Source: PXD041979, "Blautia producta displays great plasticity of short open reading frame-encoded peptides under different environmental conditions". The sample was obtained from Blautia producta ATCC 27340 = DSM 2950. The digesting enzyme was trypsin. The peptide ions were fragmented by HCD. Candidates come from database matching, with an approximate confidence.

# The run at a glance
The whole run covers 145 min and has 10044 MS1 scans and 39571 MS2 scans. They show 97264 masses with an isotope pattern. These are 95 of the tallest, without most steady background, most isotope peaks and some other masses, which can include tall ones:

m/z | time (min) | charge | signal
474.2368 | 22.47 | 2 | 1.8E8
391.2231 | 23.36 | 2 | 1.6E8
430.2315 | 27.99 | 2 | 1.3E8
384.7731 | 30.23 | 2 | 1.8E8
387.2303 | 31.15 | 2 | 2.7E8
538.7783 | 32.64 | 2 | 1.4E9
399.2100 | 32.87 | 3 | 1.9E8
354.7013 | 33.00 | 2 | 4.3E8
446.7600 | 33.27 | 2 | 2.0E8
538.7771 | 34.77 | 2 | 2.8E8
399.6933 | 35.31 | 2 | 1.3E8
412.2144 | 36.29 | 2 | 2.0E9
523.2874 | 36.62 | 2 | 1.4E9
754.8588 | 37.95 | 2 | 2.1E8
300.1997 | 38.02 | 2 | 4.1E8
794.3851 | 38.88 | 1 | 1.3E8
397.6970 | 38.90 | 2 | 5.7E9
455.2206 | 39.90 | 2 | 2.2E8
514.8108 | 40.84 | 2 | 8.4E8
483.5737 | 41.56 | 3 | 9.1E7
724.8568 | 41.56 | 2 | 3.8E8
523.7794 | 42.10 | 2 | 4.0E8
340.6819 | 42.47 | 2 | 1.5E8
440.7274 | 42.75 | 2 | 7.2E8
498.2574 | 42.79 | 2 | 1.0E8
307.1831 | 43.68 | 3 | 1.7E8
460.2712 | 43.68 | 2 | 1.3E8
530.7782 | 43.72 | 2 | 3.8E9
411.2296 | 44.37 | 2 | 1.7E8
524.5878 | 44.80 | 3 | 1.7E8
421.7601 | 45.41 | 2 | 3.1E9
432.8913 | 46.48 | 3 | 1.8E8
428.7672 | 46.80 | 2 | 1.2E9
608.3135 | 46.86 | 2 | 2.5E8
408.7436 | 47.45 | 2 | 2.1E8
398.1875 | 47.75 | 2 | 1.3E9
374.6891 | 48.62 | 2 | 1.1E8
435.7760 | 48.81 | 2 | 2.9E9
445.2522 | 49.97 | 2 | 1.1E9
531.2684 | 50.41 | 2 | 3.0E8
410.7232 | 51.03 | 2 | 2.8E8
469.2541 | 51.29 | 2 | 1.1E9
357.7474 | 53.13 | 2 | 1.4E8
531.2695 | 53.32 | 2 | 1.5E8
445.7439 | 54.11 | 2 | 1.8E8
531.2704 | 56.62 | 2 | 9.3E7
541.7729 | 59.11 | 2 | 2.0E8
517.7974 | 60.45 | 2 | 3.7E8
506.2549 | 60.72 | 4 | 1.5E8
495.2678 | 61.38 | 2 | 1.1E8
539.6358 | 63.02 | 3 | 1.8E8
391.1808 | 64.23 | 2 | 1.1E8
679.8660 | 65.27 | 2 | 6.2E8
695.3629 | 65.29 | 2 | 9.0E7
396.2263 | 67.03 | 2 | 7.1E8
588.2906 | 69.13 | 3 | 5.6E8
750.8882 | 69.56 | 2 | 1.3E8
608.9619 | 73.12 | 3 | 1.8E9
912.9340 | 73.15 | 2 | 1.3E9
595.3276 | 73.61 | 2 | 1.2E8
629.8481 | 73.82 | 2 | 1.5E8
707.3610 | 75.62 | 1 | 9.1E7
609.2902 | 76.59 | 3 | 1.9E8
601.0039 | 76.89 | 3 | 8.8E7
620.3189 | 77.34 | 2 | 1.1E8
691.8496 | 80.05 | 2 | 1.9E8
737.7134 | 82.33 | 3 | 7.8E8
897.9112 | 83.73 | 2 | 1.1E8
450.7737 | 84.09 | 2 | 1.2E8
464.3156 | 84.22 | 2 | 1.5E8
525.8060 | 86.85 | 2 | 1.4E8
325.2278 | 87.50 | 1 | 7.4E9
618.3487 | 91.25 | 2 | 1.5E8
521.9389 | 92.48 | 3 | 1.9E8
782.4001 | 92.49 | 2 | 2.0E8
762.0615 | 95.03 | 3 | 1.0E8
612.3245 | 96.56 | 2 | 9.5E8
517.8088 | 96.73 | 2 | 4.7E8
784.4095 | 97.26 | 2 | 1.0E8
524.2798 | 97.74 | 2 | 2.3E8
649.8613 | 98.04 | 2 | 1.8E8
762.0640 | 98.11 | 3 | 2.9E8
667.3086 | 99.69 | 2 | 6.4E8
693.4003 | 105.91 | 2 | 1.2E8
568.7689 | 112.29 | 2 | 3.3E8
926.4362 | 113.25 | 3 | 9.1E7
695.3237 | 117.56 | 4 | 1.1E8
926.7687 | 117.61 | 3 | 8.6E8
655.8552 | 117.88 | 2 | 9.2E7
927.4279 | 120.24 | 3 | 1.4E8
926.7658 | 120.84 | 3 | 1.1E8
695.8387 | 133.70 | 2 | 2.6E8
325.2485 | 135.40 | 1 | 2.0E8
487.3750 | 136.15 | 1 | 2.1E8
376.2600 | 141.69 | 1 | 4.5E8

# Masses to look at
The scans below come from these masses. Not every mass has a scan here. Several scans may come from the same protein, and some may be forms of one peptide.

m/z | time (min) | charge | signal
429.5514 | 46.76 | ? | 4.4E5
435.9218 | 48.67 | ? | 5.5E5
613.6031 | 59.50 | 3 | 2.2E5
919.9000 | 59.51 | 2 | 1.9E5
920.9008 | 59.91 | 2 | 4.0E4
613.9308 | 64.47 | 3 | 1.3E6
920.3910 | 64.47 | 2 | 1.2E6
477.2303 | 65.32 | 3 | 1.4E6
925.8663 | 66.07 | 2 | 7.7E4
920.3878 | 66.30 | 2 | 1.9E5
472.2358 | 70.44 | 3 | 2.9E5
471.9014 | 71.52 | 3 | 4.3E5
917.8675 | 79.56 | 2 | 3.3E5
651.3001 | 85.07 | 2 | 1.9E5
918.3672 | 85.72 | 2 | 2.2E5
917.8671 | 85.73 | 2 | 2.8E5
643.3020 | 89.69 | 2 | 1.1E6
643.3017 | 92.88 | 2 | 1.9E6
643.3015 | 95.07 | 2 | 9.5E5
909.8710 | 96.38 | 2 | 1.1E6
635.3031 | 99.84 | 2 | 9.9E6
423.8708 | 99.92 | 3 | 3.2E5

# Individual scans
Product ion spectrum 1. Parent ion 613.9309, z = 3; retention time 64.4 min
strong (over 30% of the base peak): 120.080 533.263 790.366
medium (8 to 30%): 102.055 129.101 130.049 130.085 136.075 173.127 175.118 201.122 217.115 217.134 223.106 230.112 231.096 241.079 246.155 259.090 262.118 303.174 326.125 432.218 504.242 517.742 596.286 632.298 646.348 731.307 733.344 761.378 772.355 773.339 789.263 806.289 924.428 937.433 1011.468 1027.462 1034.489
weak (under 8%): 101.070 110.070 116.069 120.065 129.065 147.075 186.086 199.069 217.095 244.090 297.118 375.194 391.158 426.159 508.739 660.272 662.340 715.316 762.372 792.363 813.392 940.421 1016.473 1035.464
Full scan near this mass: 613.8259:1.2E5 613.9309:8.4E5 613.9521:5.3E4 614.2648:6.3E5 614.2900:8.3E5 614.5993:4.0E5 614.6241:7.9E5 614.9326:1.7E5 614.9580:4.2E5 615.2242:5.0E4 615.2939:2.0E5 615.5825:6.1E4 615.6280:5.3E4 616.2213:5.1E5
Best candidate: FNEEN[+0.9840]GNPFGTQEEAR 85% / FNEENGN[+0.9840]PFGTQEEAR 5%
From: Transcriptional regulator (GXM18_19640, A0ABX6JGN4)
Labelled peaks, assuming the first: [(790.366, "y7"), (120.080, "imm. F"), (175.118, "y1"), (937.433, "y8"), (806.289, "b7"), (772.355, "y7-18"), (733.344, "y6"), (230.112, "internal-TQ"), (632.298, "y5"), (102.055, "imm. E"), (246.155, "y2"), (504.242, "y4"), (1034.489, "y9"), (789.263, "b7-17"), (231.096, "internal-EE-28"), (262.118, "b2"), (241.079, "internal-EE-18"), (773.339, "y7-17"), (517.742, "y9(2+)"), (259.090, "internal-EE"), (101.070, "imm. Q"), (391.158, "b3"), (244.090, "internal-NE"), (375.194, "y3"), (1016.473, "y9-18"), (508.739, "y9-18(2+)")]

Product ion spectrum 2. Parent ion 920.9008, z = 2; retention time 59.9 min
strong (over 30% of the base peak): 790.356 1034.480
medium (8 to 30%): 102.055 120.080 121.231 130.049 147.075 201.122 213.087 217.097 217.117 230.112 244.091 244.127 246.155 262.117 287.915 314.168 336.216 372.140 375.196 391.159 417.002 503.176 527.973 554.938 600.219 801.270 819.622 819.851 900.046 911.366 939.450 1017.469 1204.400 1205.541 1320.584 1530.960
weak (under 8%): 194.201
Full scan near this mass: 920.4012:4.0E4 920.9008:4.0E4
Best candidate: FNEEN[+0.9840]GNPFGTQEEAR selected as M+1 75% / FNEENGNPFGTQEEAR selected as M+2 10%
From: Transcriptional regulator (GXM18_19640, A0ABX6JGN4)
Labelled peaks, assuming the first: [(1034.480, "y9"), (790.356, "y7"), (120.080, "imm. F"), (1205.541, "y11"), (246.155, "y2"), (1320.584, "y12"), (262.117, "b2"), (244.091, "internal-NE"), (1017.469, "y9-17"), (230.112, "internal-TQ"), (102.055, "imm. E"), (375.196, "y3"), (503.176, "b4-17"), (391.159, "b3")]

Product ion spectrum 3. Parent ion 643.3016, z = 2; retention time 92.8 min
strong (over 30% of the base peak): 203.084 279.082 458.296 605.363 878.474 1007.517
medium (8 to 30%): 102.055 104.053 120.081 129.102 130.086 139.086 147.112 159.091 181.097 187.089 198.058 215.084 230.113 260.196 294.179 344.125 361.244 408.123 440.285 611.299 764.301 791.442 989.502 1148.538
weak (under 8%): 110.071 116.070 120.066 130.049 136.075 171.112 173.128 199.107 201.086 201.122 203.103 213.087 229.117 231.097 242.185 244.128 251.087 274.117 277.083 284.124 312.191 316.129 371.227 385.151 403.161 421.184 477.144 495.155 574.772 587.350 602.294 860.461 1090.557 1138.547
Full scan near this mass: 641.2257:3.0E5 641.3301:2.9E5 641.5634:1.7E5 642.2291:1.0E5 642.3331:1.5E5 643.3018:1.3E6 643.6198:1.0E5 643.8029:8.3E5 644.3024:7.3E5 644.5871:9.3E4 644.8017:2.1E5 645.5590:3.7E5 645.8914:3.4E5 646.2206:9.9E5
Best candidate: M[+15.9949]MESWFPTLK 90% / MM[+15.9949]ESWFPTLK 5%
From: Transcriptional regulator (GXM18_19640, A0ABX6JGN4)
Labelled peaks, assuming the first: [(458.296, "y4"), (1007.517, "y8"), (878.474, "y7"), (605.363, "y5"), (279.082, "b2"), (408.123, "b3"), (147.112, "y1"), (440.285, "y4-18"), (791.442, "y6"), (260.196, "y2"), (129.102, "y1-18"), (215.084, "b2-64"), (344.125, "b3-64"), (130.086, "y1-17"), (120.081, "imm. F"), (159.091, "imm. W"), (361.244, "y3"), (611.299, "p-64(2+)"), (104.053, "imm. M"), (989.502, "y8-18"), (181.097, "internal-PT-18"), (102.055, "imm. E"), (294.179, "y5-18(2+)"), (764.301, "b6-64"), (312.191, "internal-PTL"), (403.161, "internal-ESW"), (199.107, "internal-PT"), (587.350, "y5-18"), (1138.547, "y9"), (274.117, "internal-SW"), (171.112, "internal-PT-28"), (495.155, "b4"), (385.151, "internal-ESW-18"), (251.087, "a2"), (477.144, "b4-18"), (860.461, "y7-18"), (421.184, "internal-SWF"), (242.185, "y2-18")]

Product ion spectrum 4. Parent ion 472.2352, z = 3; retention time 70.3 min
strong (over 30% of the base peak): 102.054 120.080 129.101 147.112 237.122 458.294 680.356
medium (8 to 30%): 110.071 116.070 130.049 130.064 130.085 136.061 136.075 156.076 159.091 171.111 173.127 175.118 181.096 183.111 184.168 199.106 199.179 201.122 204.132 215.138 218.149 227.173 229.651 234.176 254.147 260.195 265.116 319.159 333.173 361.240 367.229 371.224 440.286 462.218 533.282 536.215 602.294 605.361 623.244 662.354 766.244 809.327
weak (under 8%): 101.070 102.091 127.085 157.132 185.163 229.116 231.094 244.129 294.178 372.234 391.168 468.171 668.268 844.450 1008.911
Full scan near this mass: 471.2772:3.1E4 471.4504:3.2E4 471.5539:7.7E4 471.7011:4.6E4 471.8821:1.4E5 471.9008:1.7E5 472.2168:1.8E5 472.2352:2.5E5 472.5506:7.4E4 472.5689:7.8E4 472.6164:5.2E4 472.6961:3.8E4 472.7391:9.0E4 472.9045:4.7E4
Best candidate: KMM[+15.9949]ESWFPTLK selected as M+1 65% / KM[+15.9949]MESWFPTLK selected as M+1 30%
From: Transcriptional regulator (GXM18_19640, A0ABX6JGN4)
Labelled peaks, assuming the first: [(120.080, "imm. F"), (458.294, "y4"), (129.101, "y1-18"), (147.112, "y1"), (102.054, "imm. E"), (130.085, "y1-17"), (159.091, "imm. W"), (260.195, "y2"), (605.361, "y5"), (229.651, "y4(2+)"), (536.215, "b4"), (440.286, "y4-18"), (809.327, "b6"), (623.244, "b5"), (361.240, "y3"), (294.178, "y5-18(2+)")]

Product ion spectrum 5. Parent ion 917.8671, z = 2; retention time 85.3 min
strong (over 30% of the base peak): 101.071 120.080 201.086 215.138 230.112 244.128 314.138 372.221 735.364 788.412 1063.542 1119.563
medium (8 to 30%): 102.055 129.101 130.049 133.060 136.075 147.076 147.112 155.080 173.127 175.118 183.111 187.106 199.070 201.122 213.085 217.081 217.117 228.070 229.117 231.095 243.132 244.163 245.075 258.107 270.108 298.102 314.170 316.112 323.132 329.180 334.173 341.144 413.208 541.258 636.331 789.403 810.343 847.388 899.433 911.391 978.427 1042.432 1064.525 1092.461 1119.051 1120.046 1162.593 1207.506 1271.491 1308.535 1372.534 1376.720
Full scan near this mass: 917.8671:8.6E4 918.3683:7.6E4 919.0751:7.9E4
Best candidate: EGEFTDNMTMEDM[+15.9949]IR 50% / EGEFTDNMTM[+15.9949]EDMIR 45%
From: Transcriptional regulator (GXM18_19640, A0ABX6JGN4)
Labelled peaks, assuming the first: [(120.080, "imm. F"), (911.391, "y7"), (102.055, "a1"), (316.112, "b3"), (1042.432, "y8"), (1372.534, "y11"), (1271.491, "y10"), (978.427, "y8-64"), (847.388, "y7-64"), (1207.506, "y10-64"), (810.343, "y6"), (175.118, "y1"), (298.102, "b3-18")]

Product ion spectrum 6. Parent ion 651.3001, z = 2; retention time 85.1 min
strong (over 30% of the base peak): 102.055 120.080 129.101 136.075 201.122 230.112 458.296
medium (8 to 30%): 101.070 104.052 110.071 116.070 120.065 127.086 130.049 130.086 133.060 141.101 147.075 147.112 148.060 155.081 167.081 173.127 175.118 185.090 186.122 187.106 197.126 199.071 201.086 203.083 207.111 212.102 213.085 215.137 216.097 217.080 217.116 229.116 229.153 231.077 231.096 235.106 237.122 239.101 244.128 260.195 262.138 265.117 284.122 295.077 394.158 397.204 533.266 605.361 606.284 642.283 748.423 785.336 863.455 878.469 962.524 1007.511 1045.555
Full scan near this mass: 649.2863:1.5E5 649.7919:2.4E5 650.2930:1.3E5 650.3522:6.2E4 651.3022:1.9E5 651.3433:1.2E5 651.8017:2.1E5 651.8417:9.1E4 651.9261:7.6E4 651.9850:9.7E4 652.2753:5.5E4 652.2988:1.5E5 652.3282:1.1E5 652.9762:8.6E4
Against scan 3, this peptide measures about 16.00 Da heavier. Recurring here: scan 3's y1, y2, y4, y5, y7 and y8. Shifted by that mass: that scan's b2 to 295.077.
Best candidate: M[+15.9949]M[+15.9949]ESWFPTLK 99%
From: Transcriptional regulator (GXM18_19640, A0ABX6JGN4)
Labelled peaks: [(129.101, "y1-18"), (458.296, "y4"), (102.055, "imm. E"), (120.080, "imm. F"), (147.112, "y1"), (605.361, "y5"), (130.086, "y1-17"), (1007.511, "y8"), (878.469, "y7"), (260.195, "y2"), (104.052, "imm. M"), (295.077, "b2"), (231.077, "b2-64"), (642.283, "p-18(2+)")]

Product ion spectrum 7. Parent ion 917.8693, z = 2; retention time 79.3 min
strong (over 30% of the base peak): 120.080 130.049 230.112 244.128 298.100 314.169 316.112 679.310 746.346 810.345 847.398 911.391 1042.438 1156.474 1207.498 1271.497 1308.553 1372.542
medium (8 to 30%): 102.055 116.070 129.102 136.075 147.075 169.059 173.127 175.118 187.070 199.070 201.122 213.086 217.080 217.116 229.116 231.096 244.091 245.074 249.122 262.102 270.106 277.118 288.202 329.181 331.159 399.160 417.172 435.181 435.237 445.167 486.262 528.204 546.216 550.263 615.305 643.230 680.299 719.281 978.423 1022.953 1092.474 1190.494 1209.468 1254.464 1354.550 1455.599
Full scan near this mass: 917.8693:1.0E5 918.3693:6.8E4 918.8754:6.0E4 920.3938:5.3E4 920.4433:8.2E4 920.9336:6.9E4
Best candidate: EGEFTDNMTMEDM[+15.9949]IR 99%
From: Transcriptional regulator (GXM18_19640, A0ABX6JGN4)
Labelled peaks: [(911.391, "y7"), (120.080, "imm. F"), (810.345, "y6"), (1372.542, "y11"), (1207.498, "y10-64"), (1271.497, "y10"), (847.398, "y7-64"), (316.112, "b3"), (679.310, "y5"), (1308.553, "y11-64"), (1156.474, "y9"), (1042.438, "y8"), (298.100, "b3-18"), (746.346, "y6-64"), (102.055, "a1"), (175.118, "y1"), (550.263, "y4"), (1092.474, "y9-64"), (546.216, "b5-18"), (169.059, "b2-18"), (249.122, "internal-FT"), (187.070, "b2"), (199.070, "internal-TD-18"), (486.262, "y4-64"), (217.080, "internal-TD"), (615.305, "y5-64"), (435.237, "y3"), (1254.464, "y10-17"), (288.202, "y2"), (245.074, "internal-ED"), (277.118, "internal-EF"), (445.167, "b4-18")]

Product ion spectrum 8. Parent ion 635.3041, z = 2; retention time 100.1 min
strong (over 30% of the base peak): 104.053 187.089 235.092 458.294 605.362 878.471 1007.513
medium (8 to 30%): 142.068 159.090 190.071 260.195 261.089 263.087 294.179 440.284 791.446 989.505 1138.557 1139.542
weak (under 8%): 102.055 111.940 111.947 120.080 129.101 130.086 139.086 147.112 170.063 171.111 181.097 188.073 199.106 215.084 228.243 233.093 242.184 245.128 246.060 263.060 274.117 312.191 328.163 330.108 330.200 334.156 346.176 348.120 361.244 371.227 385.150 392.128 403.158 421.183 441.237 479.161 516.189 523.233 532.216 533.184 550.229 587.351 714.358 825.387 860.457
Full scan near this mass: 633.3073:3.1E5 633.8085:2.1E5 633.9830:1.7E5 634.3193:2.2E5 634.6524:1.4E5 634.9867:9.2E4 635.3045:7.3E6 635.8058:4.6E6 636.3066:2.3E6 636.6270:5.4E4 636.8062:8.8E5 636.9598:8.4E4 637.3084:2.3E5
Compared with scan 3, the neutral mass is about 16.00 Da lighter. Recurring here: that scan's y2, y3, y4, y5, y6, y7, y8 and y9. Shifted by that mass: scan 3's b2 to 263.087, b3 to 392.128, b4 to 479.161.
Best candidate: MMESWFPTLK 99%
From: Transcriptional regulator (GXM18_19640, A0ABX6JGN4)
Labelled peaks: [(458.294, "y4"), (235.092, "a2"), (1007.513, "y8"), (104.053, "imm. M"), (878.471, "y7"), (605.362, "y5"), (263.087, "b2"), (1138.557, "y9"), (440.284, "y4-18"), (791.446, "y6"), (260.195, "y2"), (159.090, "imm. W"), (261.089, "internal-ME"), (989.505, "y8-18"), (294.179, "y5-18(2+)"), (392.128, "b3"), (147.112, "y1"), (403.158, "internal-ESW"), (385.150, "internal-ESW-18"), (233.093, "internal-ME-28"), (361.244, "y3"), (120.080, "imm. F"), (274.117, "internal-SW"), (587.351, "y5-18"), (129.101, "y1-18"), (130.086, "y1-17"), (181.097, "internal-PT-18"), (346.176, "internal-FPT"), (199.106, "internal-PT"), (348.120, "internal-MES"), (312.191, "internal-PTL"), (102.055, "imm. E"), (328.163, "internal-FPT-18"), (860.457, "y7-18"), (421.183, "internal-SWF"), (330.108, "internal-MES-18"), (550.229, "internal-ESWF"), (171.111, "internal-PT-28"), (245.128, "internal-FP"), (242.184, "y2-18"), (479.161, "b4"), (334.156, "internal-WF")]

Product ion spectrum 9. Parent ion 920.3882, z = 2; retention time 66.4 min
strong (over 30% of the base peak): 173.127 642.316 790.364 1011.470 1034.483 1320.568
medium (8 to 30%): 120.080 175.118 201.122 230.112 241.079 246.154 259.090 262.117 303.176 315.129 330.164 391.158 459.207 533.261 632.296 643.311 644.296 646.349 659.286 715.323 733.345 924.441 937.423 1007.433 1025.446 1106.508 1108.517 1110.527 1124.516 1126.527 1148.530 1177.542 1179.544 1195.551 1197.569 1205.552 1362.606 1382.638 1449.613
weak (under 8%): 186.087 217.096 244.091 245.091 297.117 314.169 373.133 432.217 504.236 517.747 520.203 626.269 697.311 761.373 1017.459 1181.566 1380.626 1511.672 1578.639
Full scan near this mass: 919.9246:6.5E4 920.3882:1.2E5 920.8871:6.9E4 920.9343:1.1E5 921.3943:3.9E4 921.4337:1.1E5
Same neutral mass as scan 1, in a different charge state, but 2 min later. The peaks in common include that scan's y2, y4, y5, y6, y7, y8, y9 and y9(2+).
Best candidate: FNEEN[+0.9840]GNPFGTQEEAR 99%
From: Transcriptional regulator (GXM18_19640, A0ABX6JGN4)
Labelled peaks: [(1034.483, "y9"), (790.364, "y7"), (1320.568, "y12"), (120.080, "imm. F"), (262.117, "b2"), (1205.552, "y11"), (1148.530, "y10"), (715.323, "y6-18"), (391.158, "b3"), (1449.613, "y13"), (175.118, "y1"), (937.423, "y8"), (632.296, "y5"), (733.345, "y6"), (246.154, "y2"), (517.747, "y9(2+)"), (504.236, "y4"), (373.133, "internal-NEE"), (245.091, "b2-17"), (520.203, "b4"), (1017.459, "y9-17"), (1578.639, "y14")]

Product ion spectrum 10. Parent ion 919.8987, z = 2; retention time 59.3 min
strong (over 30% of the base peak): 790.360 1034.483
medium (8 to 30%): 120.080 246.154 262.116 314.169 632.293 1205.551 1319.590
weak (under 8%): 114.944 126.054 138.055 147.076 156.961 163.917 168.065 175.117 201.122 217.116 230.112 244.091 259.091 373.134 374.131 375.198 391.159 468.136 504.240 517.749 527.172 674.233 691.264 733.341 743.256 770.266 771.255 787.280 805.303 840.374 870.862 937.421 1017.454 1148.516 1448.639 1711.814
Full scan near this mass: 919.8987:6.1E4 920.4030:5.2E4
Relative to scan 9, this peptide measures about 0.98 Da lighter. Shared peaks include that scan's y5, y6, y7, y8, y9, y9(2+), y10 and y11. Shifted by that mass: scan 9's y12 to 1319.590, y13 to 1448.639.
Best candidate: FNEENGNPFGTQEEAR 99%
From: Transcriptional regulator (GXM18_19640, A0ABX6JGN4)
Labelled peaks: [(1034.483, "y9"), (790.360, "y7"), (1205.551, "y11"), (1319.590, "y12"), (120.080, "imm. F"), (632.293, "y5"), (246.154, "y2"), (262.116, "b2"), (1148.516, "y10"), (937.421, "y8"), (805.303, "b7"), (1448.639, "y13"), (375.198, "y3"), (1017.454, "y9-17"), (733.341, "y6"), (517.749, "y9(2+)"), (504.240, "y4"), (391.159, "b3"), (244.091, "internal-NE"), (230.112, "internal-TQ"), (373.134, "internal-NEE"), (691.264, "b6"), (674.233, "b6-17"), (175.117, "y1"), (787.280, "b7-18"), (374.131, "b3-17"), (259.091, "internal-EE")]

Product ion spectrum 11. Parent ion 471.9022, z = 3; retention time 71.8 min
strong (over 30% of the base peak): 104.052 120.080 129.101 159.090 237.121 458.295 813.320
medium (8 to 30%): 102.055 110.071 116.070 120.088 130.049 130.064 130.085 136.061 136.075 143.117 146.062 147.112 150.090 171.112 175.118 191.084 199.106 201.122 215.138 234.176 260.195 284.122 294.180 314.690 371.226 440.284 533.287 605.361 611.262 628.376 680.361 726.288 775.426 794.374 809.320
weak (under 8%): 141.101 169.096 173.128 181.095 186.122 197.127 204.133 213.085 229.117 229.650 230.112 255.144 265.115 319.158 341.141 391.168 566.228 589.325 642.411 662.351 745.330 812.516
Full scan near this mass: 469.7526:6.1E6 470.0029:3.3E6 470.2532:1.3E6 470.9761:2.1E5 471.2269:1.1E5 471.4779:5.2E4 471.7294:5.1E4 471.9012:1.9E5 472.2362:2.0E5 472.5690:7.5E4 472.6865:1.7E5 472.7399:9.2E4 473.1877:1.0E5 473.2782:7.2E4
Compared with scan 6, the neutral mass is about 112.10 Da heavier. The peaks in common include that scan's y1, y2, y4 and y5.
Best candidate: KMM[+15.9949]ESWFPTLK 60% / KM[+15.9949]MESWFPTLK 30%
From: Transcriptional regulator (GXM18_19640, A0ABX6JGN4)
Labelled peaks, assuming the first: [(120.080, "imm. F"), (458.295, "y4"), (129.101, "y1-18"), (104.052, "imm. M"), (159.090, "imm. W"), (147.112, "y1"), (102.055, "imm. E"), (130.085, "y1-17"), (605.361, "y5"), (809.320, "b6"), (440.284, "y4-18"), (260.195, "y2"), (294.180, "y5-18(2+)"), (745.330, "b6-64"), (229.650, "y4(2+)")]

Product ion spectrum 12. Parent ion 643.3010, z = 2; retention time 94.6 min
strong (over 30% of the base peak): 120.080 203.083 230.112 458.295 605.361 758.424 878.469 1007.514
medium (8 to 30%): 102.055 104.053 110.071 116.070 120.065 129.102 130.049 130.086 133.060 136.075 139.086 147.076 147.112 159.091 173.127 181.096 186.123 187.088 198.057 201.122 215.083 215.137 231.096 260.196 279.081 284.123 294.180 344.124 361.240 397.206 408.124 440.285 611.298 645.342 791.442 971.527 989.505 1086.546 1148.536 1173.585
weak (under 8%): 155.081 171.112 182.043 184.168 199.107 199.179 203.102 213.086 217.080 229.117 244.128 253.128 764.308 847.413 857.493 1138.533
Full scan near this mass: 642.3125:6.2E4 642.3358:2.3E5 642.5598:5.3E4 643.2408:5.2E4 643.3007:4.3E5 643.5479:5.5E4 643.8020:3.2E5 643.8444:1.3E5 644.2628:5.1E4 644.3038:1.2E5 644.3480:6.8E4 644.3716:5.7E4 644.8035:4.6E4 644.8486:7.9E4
The same precursor as scan 3, but 2 min later. Shared peaks include that scan's y1, y2, y3, y4, y5, y6, y7 and y8.
Best candidate: M[+15.9949]MESWFPTLK 60% / MM[+15.9949]ESWFPTLK 35%
From: Transcriptional regulator (GXM18_19640, A0ABX6JGN4)
Labelled peaks, assuming the first: [(458.295, "y4"), (878.469, "y7"), (1007.514, "y8"), (605.361, "y5"), (120.080, "imm. F"), (129.102, "y1-18"), (279.081, "b2"), (147.112, "y1"), (102.055, "imm. E"), (260.196, "y2"), (215.083, "b2-64"), (408.124, "b3"), (159.091, "imm. W"), (440.285, "y4-18"), (791.442, "y6"), (344.124, "b3-64"), (294.180, "y5-18(2+)"), (611.298, "p-64(2+)"), (104.053, "imm. M"), (130.086, "y1-17"), (989.505, "y8-18"), (361.240, "y3")]

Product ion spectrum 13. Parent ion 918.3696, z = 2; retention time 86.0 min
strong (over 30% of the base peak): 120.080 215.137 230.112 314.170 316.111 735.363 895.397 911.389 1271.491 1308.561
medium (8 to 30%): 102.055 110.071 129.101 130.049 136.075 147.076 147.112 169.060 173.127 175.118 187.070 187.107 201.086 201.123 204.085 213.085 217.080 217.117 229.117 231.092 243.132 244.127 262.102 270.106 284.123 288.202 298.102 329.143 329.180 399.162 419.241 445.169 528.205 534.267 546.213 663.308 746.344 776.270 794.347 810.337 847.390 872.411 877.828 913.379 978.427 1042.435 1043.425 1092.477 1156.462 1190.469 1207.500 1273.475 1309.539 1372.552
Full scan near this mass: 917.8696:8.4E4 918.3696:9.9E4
Best candidate: EGEFTDNM[+15.9949]TMEDMIR selected as M+1 60% / EGEFTDNMTM[+15.9949]EDMIR selected as M+1 35%
From: Transcriptional regulator (GXM18_19640, A0ABX6JGN4)
Labelled peaks, assuming the first: [(120.080, "imm. F"), (895.397, "y7"), (1271.491, "y10"), (316.111, "b3"), (1372.552, "y11"), (102.055, "a1"), (663.308, "y5"), (1207.500, "y10-64"), (794.347, "y6"), (1092.477, "y9-64"), (1042.435, "y8"), (1156.462, "y9"), (298.102, "b3-18"), (419.241, "y3"), (175.118, "y1"), (534.267, "y4"), (187.070, "b2"), (978.427, "y8-64"), (445.169, "b4-18"), (169.060, "b2-18"), (288.202, "y2"), (776.270, "b7-17"), (546.213, "b5-18")]

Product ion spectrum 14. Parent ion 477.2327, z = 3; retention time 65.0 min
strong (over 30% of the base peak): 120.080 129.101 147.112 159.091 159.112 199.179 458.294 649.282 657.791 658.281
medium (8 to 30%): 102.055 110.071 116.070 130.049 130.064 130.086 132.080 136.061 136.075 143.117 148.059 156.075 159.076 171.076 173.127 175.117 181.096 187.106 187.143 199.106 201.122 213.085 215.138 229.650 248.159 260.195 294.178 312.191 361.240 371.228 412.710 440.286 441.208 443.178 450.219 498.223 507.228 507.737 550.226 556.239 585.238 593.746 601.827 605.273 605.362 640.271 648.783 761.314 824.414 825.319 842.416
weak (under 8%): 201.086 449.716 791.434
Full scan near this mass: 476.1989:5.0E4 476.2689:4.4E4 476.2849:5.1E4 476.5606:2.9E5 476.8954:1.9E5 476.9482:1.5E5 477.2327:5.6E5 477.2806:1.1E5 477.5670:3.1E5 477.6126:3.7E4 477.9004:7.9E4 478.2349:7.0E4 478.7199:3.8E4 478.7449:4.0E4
Relative to scan 6, the neutral mass is about 128.09 Da heavier. The peaks in common include scan 6's y1, y2, y4 and y5.
Best candidate: KM[+15.9949]M[+15.9949]ESWFPTLK 98%
From: Transcriptional regulator (GXM18_19640, A0ABX6JGN4)
Labelled peaks: [(120.080, "imm. F"), (129.101, "y1-18"), (458.294, "y4"), (147.112, "y1"), (159.091, "imm. W"), (102.055, "imm. E"), (605.362, "y5"), (130.086, "y1-17"), (260.195, "y2"), (229.650, "y4(2+)"), (361.240, "y3"), (825.319, "b6"), (440.286, "y4-18"), (294.178, "y5-18(2+)"), (312.191, "internal-PTL"), (550.226, "internal-ESWF"), (791.434, "y6")]

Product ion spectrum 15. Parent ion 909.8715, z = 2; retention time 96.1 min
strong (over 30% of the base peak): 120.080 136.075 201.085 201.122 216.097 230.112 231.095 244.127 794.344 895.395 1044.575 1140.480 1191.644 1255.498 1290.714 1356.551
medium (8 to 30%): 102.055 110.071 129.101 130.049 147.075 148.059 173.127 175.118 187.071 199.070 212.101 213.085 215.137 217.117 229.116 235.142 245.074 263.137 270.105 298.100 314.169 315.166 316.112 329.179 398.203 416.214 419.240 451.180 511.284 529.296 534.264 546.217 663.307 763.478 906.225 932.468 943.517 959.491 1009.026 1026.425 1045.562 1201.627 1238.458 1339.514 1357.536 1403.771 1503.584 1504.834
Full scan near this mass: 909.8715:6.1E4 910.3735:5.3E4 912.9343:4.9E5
Relative to scan 7, this peptide measures about 16.00 Da lighter. The peaks in common include scan 7's b2, b3 and y1. Shifted by that mass: that scan's y3 to 419.240, y4 to 534.264, y5 to 663.307, y6 to 794.344, y7 to 895.395.
Best candidate: EGEFTDNMTMEDMIR 99%
From: Transcriptional regulator (GXM18_19640, A0ABX6JGN4)
Labelled peaks: [(895.395, "y7"), (1356.551, "y11"), (1255.498, "y10"), (120.080, "imm. F"), (1140.480, "y9"), (794.344, "y6"), (175.118, "y1"), (316.112, "b3"), (1026.425, "y8"), (102.055, "a1"), (663.307, "y5"), (419.240, "y3"), (298.100, "b3-18"), (534.264, "y4"), (546.217, "b5-18"), (187.071, "b2"), (1238.458, "y10-17"), (1339.514, "y11-17")]

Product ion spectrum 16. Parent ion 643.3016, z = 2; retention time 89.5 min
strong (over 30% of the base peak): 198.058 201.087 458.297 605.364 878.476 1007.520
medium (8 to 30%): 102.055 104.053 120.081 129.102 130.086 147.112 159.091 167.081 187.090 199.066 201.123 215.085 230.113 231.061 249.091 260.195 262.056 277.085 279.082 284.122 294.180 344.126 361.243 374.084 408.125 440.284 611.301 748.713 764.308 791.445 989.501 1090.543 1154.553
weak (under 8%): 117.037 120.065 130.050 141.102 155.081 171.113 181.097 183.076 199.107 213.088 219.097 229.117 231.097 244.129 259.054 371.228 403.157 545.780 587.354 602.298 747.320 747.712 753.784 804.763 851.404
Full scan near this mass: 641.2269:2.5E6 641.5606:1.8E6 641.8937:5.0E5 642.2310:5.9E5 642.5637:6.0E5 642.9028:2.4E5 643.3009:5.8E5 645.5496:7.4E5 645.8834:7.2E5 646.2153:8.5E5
The same precursor as scan 3, but 3 min earlier. A modification may sit on another residue here, which would move the fragments between the two sites. Recurring here: that scan's y1, y2, y3, y4, y5, y6, y7 and y8.
Best candidate: MM[+15.9949]ESWFPTLK 90% / M[+15.9949]MESWFPTLK 5%
From: Transcriptional regulator (GXM18_19640, A0ABX6JGN4)
Labelled peaks, assuming the first: [(458.297, "y4"), (1007.520, "y8"), (878.476, "y7"), (605.364, "y5"), (104.053, "imm. M"), (279.082, "b2"), (102.055, "imm. E"), (147.112, "y1"), (215.085, "b2-64"), (129.102, "y1-18"), (260.195, "y2"), (440.284, "y4-18"), (611.301, "p-64(2+)"), (408.125, "b3"), (791.445, "y6"), (130.086, "y1-17"), (989.501, "y8-18"), (249.091, "internal-M[+15.9949]E-28"), (277.085, "internal-M[+15.9949]E"), (344.126, "b3-64"), (1154.553, "y9"), (120.081, "imm. F"), (764.308, "b6-64"), (294.180, "y5-18(2+)"), (361.243, "y3"), (159.091, "imm. W"), (181.097, "internal-PT-18"), (587.354, "y5-18"), (199.107, "internal-PT"), (403.157, "internal-ESW"), (171.113, "internal-PT-28")]

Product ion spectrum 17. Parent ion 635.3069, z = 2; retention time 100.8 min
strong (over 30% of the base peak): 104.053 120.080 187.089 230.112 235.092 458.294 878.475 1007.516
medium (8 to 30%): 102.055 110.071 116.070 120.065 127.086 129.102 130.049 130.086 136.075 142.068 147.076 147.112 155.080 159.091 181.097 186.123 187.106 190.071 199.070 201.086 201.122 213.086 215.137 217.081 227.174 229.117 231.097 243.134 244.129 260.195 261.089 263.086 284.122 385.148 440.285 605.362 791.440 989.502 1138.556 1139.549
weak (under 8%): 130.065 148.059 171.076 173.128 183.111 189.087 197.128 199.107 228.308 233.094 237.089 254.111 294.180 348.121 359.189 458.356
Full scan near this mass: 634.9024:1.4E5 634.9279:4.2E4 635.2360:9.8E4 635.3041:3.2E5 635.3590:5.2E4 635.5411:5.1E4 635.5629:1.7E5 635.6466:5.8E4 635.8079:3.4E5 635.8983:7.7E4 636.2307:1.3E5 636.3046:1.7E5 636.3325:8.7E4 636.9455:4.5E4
The same precursor as scan 8. The peaks in common include that scan's y1, y2, y4, y5, y6, y7, y8 and y9.
Best candidate: MMESWFPTLK 99%
From: Transcriptional regulator (GXM18_19640, A0ABX6JGN4)
Labelled peaks: [(458.294, "y4"), (235.092, "a2"), (104.053, "imm. M"), (1007.516, "y8"), (120.080, "imm. F"), (878.475, "y7"), (605.362, "y5"), (102.055, "imm. E"), (263.086, "b2"), (129.102, "y1-18"), (159.091, "imm. W"), (147.112, "y1"), (261.089, "internal-ME"), (791.440, "y6"), (130.086, "y1-17"), (440.285, "y4-18"), (199.070, "internal-ES-18"), (1138.556, "y9"), (260.195, "y2"), (989.502, "y8-18"), (217.081, "internal-ES"), (215.137, "internal-TL"), (181.097, "internal-PT-18"), (294.180, "y5-18(2+)"), (189.087, "internal-ES-28"), (233.094, "internal-ME-28"), (199.107, "internal-PT"), (197.128, "internal-TL-18"), (348.121, "internal-MES")]

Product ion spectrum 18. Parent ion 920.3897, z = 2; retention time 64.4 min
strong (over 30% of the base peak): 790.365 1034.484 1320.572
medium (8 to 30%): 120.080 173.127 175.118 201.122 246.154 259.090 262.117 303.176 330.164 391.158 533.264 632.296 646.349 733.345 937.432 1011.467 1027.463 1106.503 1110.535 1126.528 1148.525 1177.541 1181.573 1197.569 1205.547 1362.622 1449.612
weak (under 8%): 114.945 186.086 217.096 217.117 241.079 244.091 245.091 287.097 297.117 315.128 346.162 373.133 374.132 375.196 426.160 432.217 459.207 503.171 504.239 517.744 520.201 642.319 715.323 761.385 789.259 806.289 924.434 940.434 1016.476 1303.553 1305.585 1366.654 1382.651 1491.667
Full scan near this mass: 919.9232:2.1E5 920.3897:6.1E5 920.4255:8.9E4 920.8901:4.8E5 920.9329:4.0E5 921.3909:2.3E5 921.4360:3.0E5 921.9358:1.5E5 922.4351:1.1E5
Same precursor as scan 9, but 2 min earlier. The peaks in common include scan 9's y7, y8, y9, y9(2+), y10, y11, y12 and y13.
Best candidate: FNEEN[+0.9840]GNPFGTQEEAR 99%
From: Transcriptional regulator (GXM18_19640, A0ABX6JGN4)
Labelled peaks: [(1034.484, "y9"), (790.365, "y7"), (1320.572, "y12"), (120.080, "imm. F"), (262.117, "b2"), (1205.547, "y11"), (1148.525, "y10"), (391.158, "b3"), (246.154, "y2"), (632.296, "y5"), (1449.612, "y13"), (733.345, "y6"), (259.090, "internal-EE"), (937.432, "y8"), (175.118, "y1"), (517.744, "y9(2+)"), (241.079, "internal-EE-18"), (504.239, "y4"), (245.091, "b2-17"), (375.196, "y3"), (374.132, "b3-17"), (244.091, "internal-NE"), (1016.476, "y9-18"), (520.201, "b4"), (789.259, "b7-17"), (373.133, "internal-NEE"), (287.097, "internal-N[+0.9840]GN"), (806.289, "b7"), (1303.553, "y12-17"), (503.171, "b4-17")]

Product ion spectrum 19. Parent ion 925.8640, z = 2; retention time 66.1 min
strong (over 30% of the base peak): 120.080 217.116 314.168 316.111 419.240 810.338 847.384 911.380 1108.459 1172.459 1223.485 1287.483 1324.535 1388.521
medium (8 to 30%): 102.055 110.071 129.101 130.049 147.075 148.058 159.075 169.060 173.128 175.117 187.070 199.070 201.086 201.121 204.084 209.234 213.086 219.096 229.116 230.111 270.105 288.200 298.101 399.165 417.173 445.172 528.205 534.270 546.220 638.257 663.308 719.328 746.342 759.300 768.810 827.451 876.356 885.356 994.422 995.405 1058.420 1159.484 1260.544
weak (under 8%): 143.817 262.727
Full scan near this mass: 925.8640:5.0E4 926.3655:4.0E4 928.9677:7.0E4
Against scan 7, the neutral mass is about 15.99 Da heavier. Shared peaks include that scan's b2, b3, y1, y2, y6 and y7. Moved by the same mass: scan 7's y8 to 1058.420, y9 to 1172.459, y10 to 1287.483, y11 to 1388.521.
Best candidate: EGEFTDNM[+15.9949]TM[+15.9949]EDMIR 99%
From: Transcriptional regulator (GXM18_19640, A0ABX6JGN4)
Labelled peaks: [(120.080, "imm. F"), (1324.535, "y11-64"), (1172.459, "y9"), (316.111, "b3"), (1223.485, "y10-64"), (1388.521, "y11"), (911.380, "y7"), (810.338, "y6"), (419.240, "y3"), (1108.459, "y9-64"), (1287.483, "y10"), (847.384, "y7-64"), (175.117, "y1"), (663.308, "y5"), (298.101, "b3-18"), (534.270, "y4"), (102.055, "a1"), (994.422, "y8-64"), (1058.420, "y8"), (288.200, "y2"), (169.060, "b2-18"), (187.070, "b2"), (445.172, "b4-18"), (759.300, "y12-18(2+)"), (159.075, "a2"), (546.220, "b5-18"), (746.342, "y6-64")]

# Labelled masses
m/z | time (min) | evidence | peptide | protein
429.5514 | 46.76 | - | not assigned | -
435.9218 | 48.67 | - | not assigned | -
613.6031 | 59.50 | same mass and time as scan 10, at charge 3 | FNEENGNPFGTQEEAR | Transcriptional regulator (A0ABX6JGN4)
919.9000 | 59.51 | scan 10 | FNEENGNPFGTQEEAR | Transcriptional regulator (A0ABX6JGN4)
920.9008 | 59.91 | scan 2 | FNEEN[+0.9840]GNPFGTQEEAR selected as M+1 (uncertain) | Transcriptional regulator (A0ABX6JGN4)
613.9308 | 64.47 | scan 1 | FNEEN[+0.9840]GNPFGTQEEAR | Transcriptional regulator (A0ABX6JGN4)
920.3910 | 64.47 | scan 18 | FNEEN[+0.9840]GNPFGTQEEAR | Transcriptional regulator (A0ABX6JGN4)
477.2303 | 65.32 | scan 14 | KM[+15.9949]M[+15.9949]ESWFPTLK | Transcriptional regulator (A0ABX6JGN4)
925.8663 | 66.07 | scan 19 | EGEFTDNM[+15.9949]TM[+15.9949]EDMIR | Transcriptional regulator (A0ABX6JGN4)
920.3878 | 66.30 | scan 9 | FNEEN[+0.9840]GNPFGTQEEAR | Transcriptional regulator (A0ABX6JGN4)
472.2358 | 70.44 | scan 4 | KMM[+15.9949]ESWFPTLK selected as M+1 (site uncertain) | Transcriptional regulator (A0ABX6JGN4)
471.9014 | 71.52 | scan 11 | KMM[+15.9949]ESWFPTLK (site uncertain) | Transcriptional regulator (A0ABX6JGN4)
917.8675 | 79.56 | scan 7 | EGEFTDNMTMEDM[+15.9949]IR | Transcriptional regulator (A0ABX6JGN4)
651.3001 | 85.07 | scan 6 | M[+15.9949]M[+15.9949]ESWFPTLK | Transcriptional regulator (A0ABX6JGN4)
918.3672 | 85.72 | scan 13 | EGEFTDNM[+15.9949]TMEDMIR selected as M+1 (site uncertain) | Transcriptional regulator (A0ABX6JGN4)
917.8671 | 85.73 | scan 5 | EGEFTDNMTMEDM[+15.9949]IR (site uncertain) | Transcriptional regulator (A0ABX6JGN4)
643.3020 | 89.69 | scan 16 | MM[+15.9949]ESWFPTLK (site uncertain) | Transcriptional regulator (A0ABX6JGN4)
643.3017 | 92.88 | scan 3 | M[+15.9949]MESWFPTLK (site uncertain) | Transcriptional regulator (A0ABX6JGN4)
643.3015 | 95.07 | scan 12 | M[+15.9949]MESWFPTLK (site uncertain) | Transcriptional regulator (A0ABX6JGN4)
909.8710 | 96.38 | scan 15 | EGEFTDNMTMEDMIR | Transcriptional regulator (A0ABX6JGN4)
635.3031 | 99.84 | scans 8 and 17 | MMESWFPTLK | Transcriptional regulator (A0ABX6JGN4)
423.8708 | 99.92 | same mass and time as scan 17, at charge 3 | MMESWFPTLK | Transcriptional regulator (A0ABX6JGN4)

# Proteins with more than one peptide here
- Scans 1, 2, 3, 4, 5, 6, 7, 8, 9, 10, 11, 12, 13, 14, 15, 16, 17, 18 and 19: 4 peptides of Transcriptional regulator (GXM18_19640, A0ABX6JGN4). These scans cover residues 40-54 and 59-85 of its 90 residues.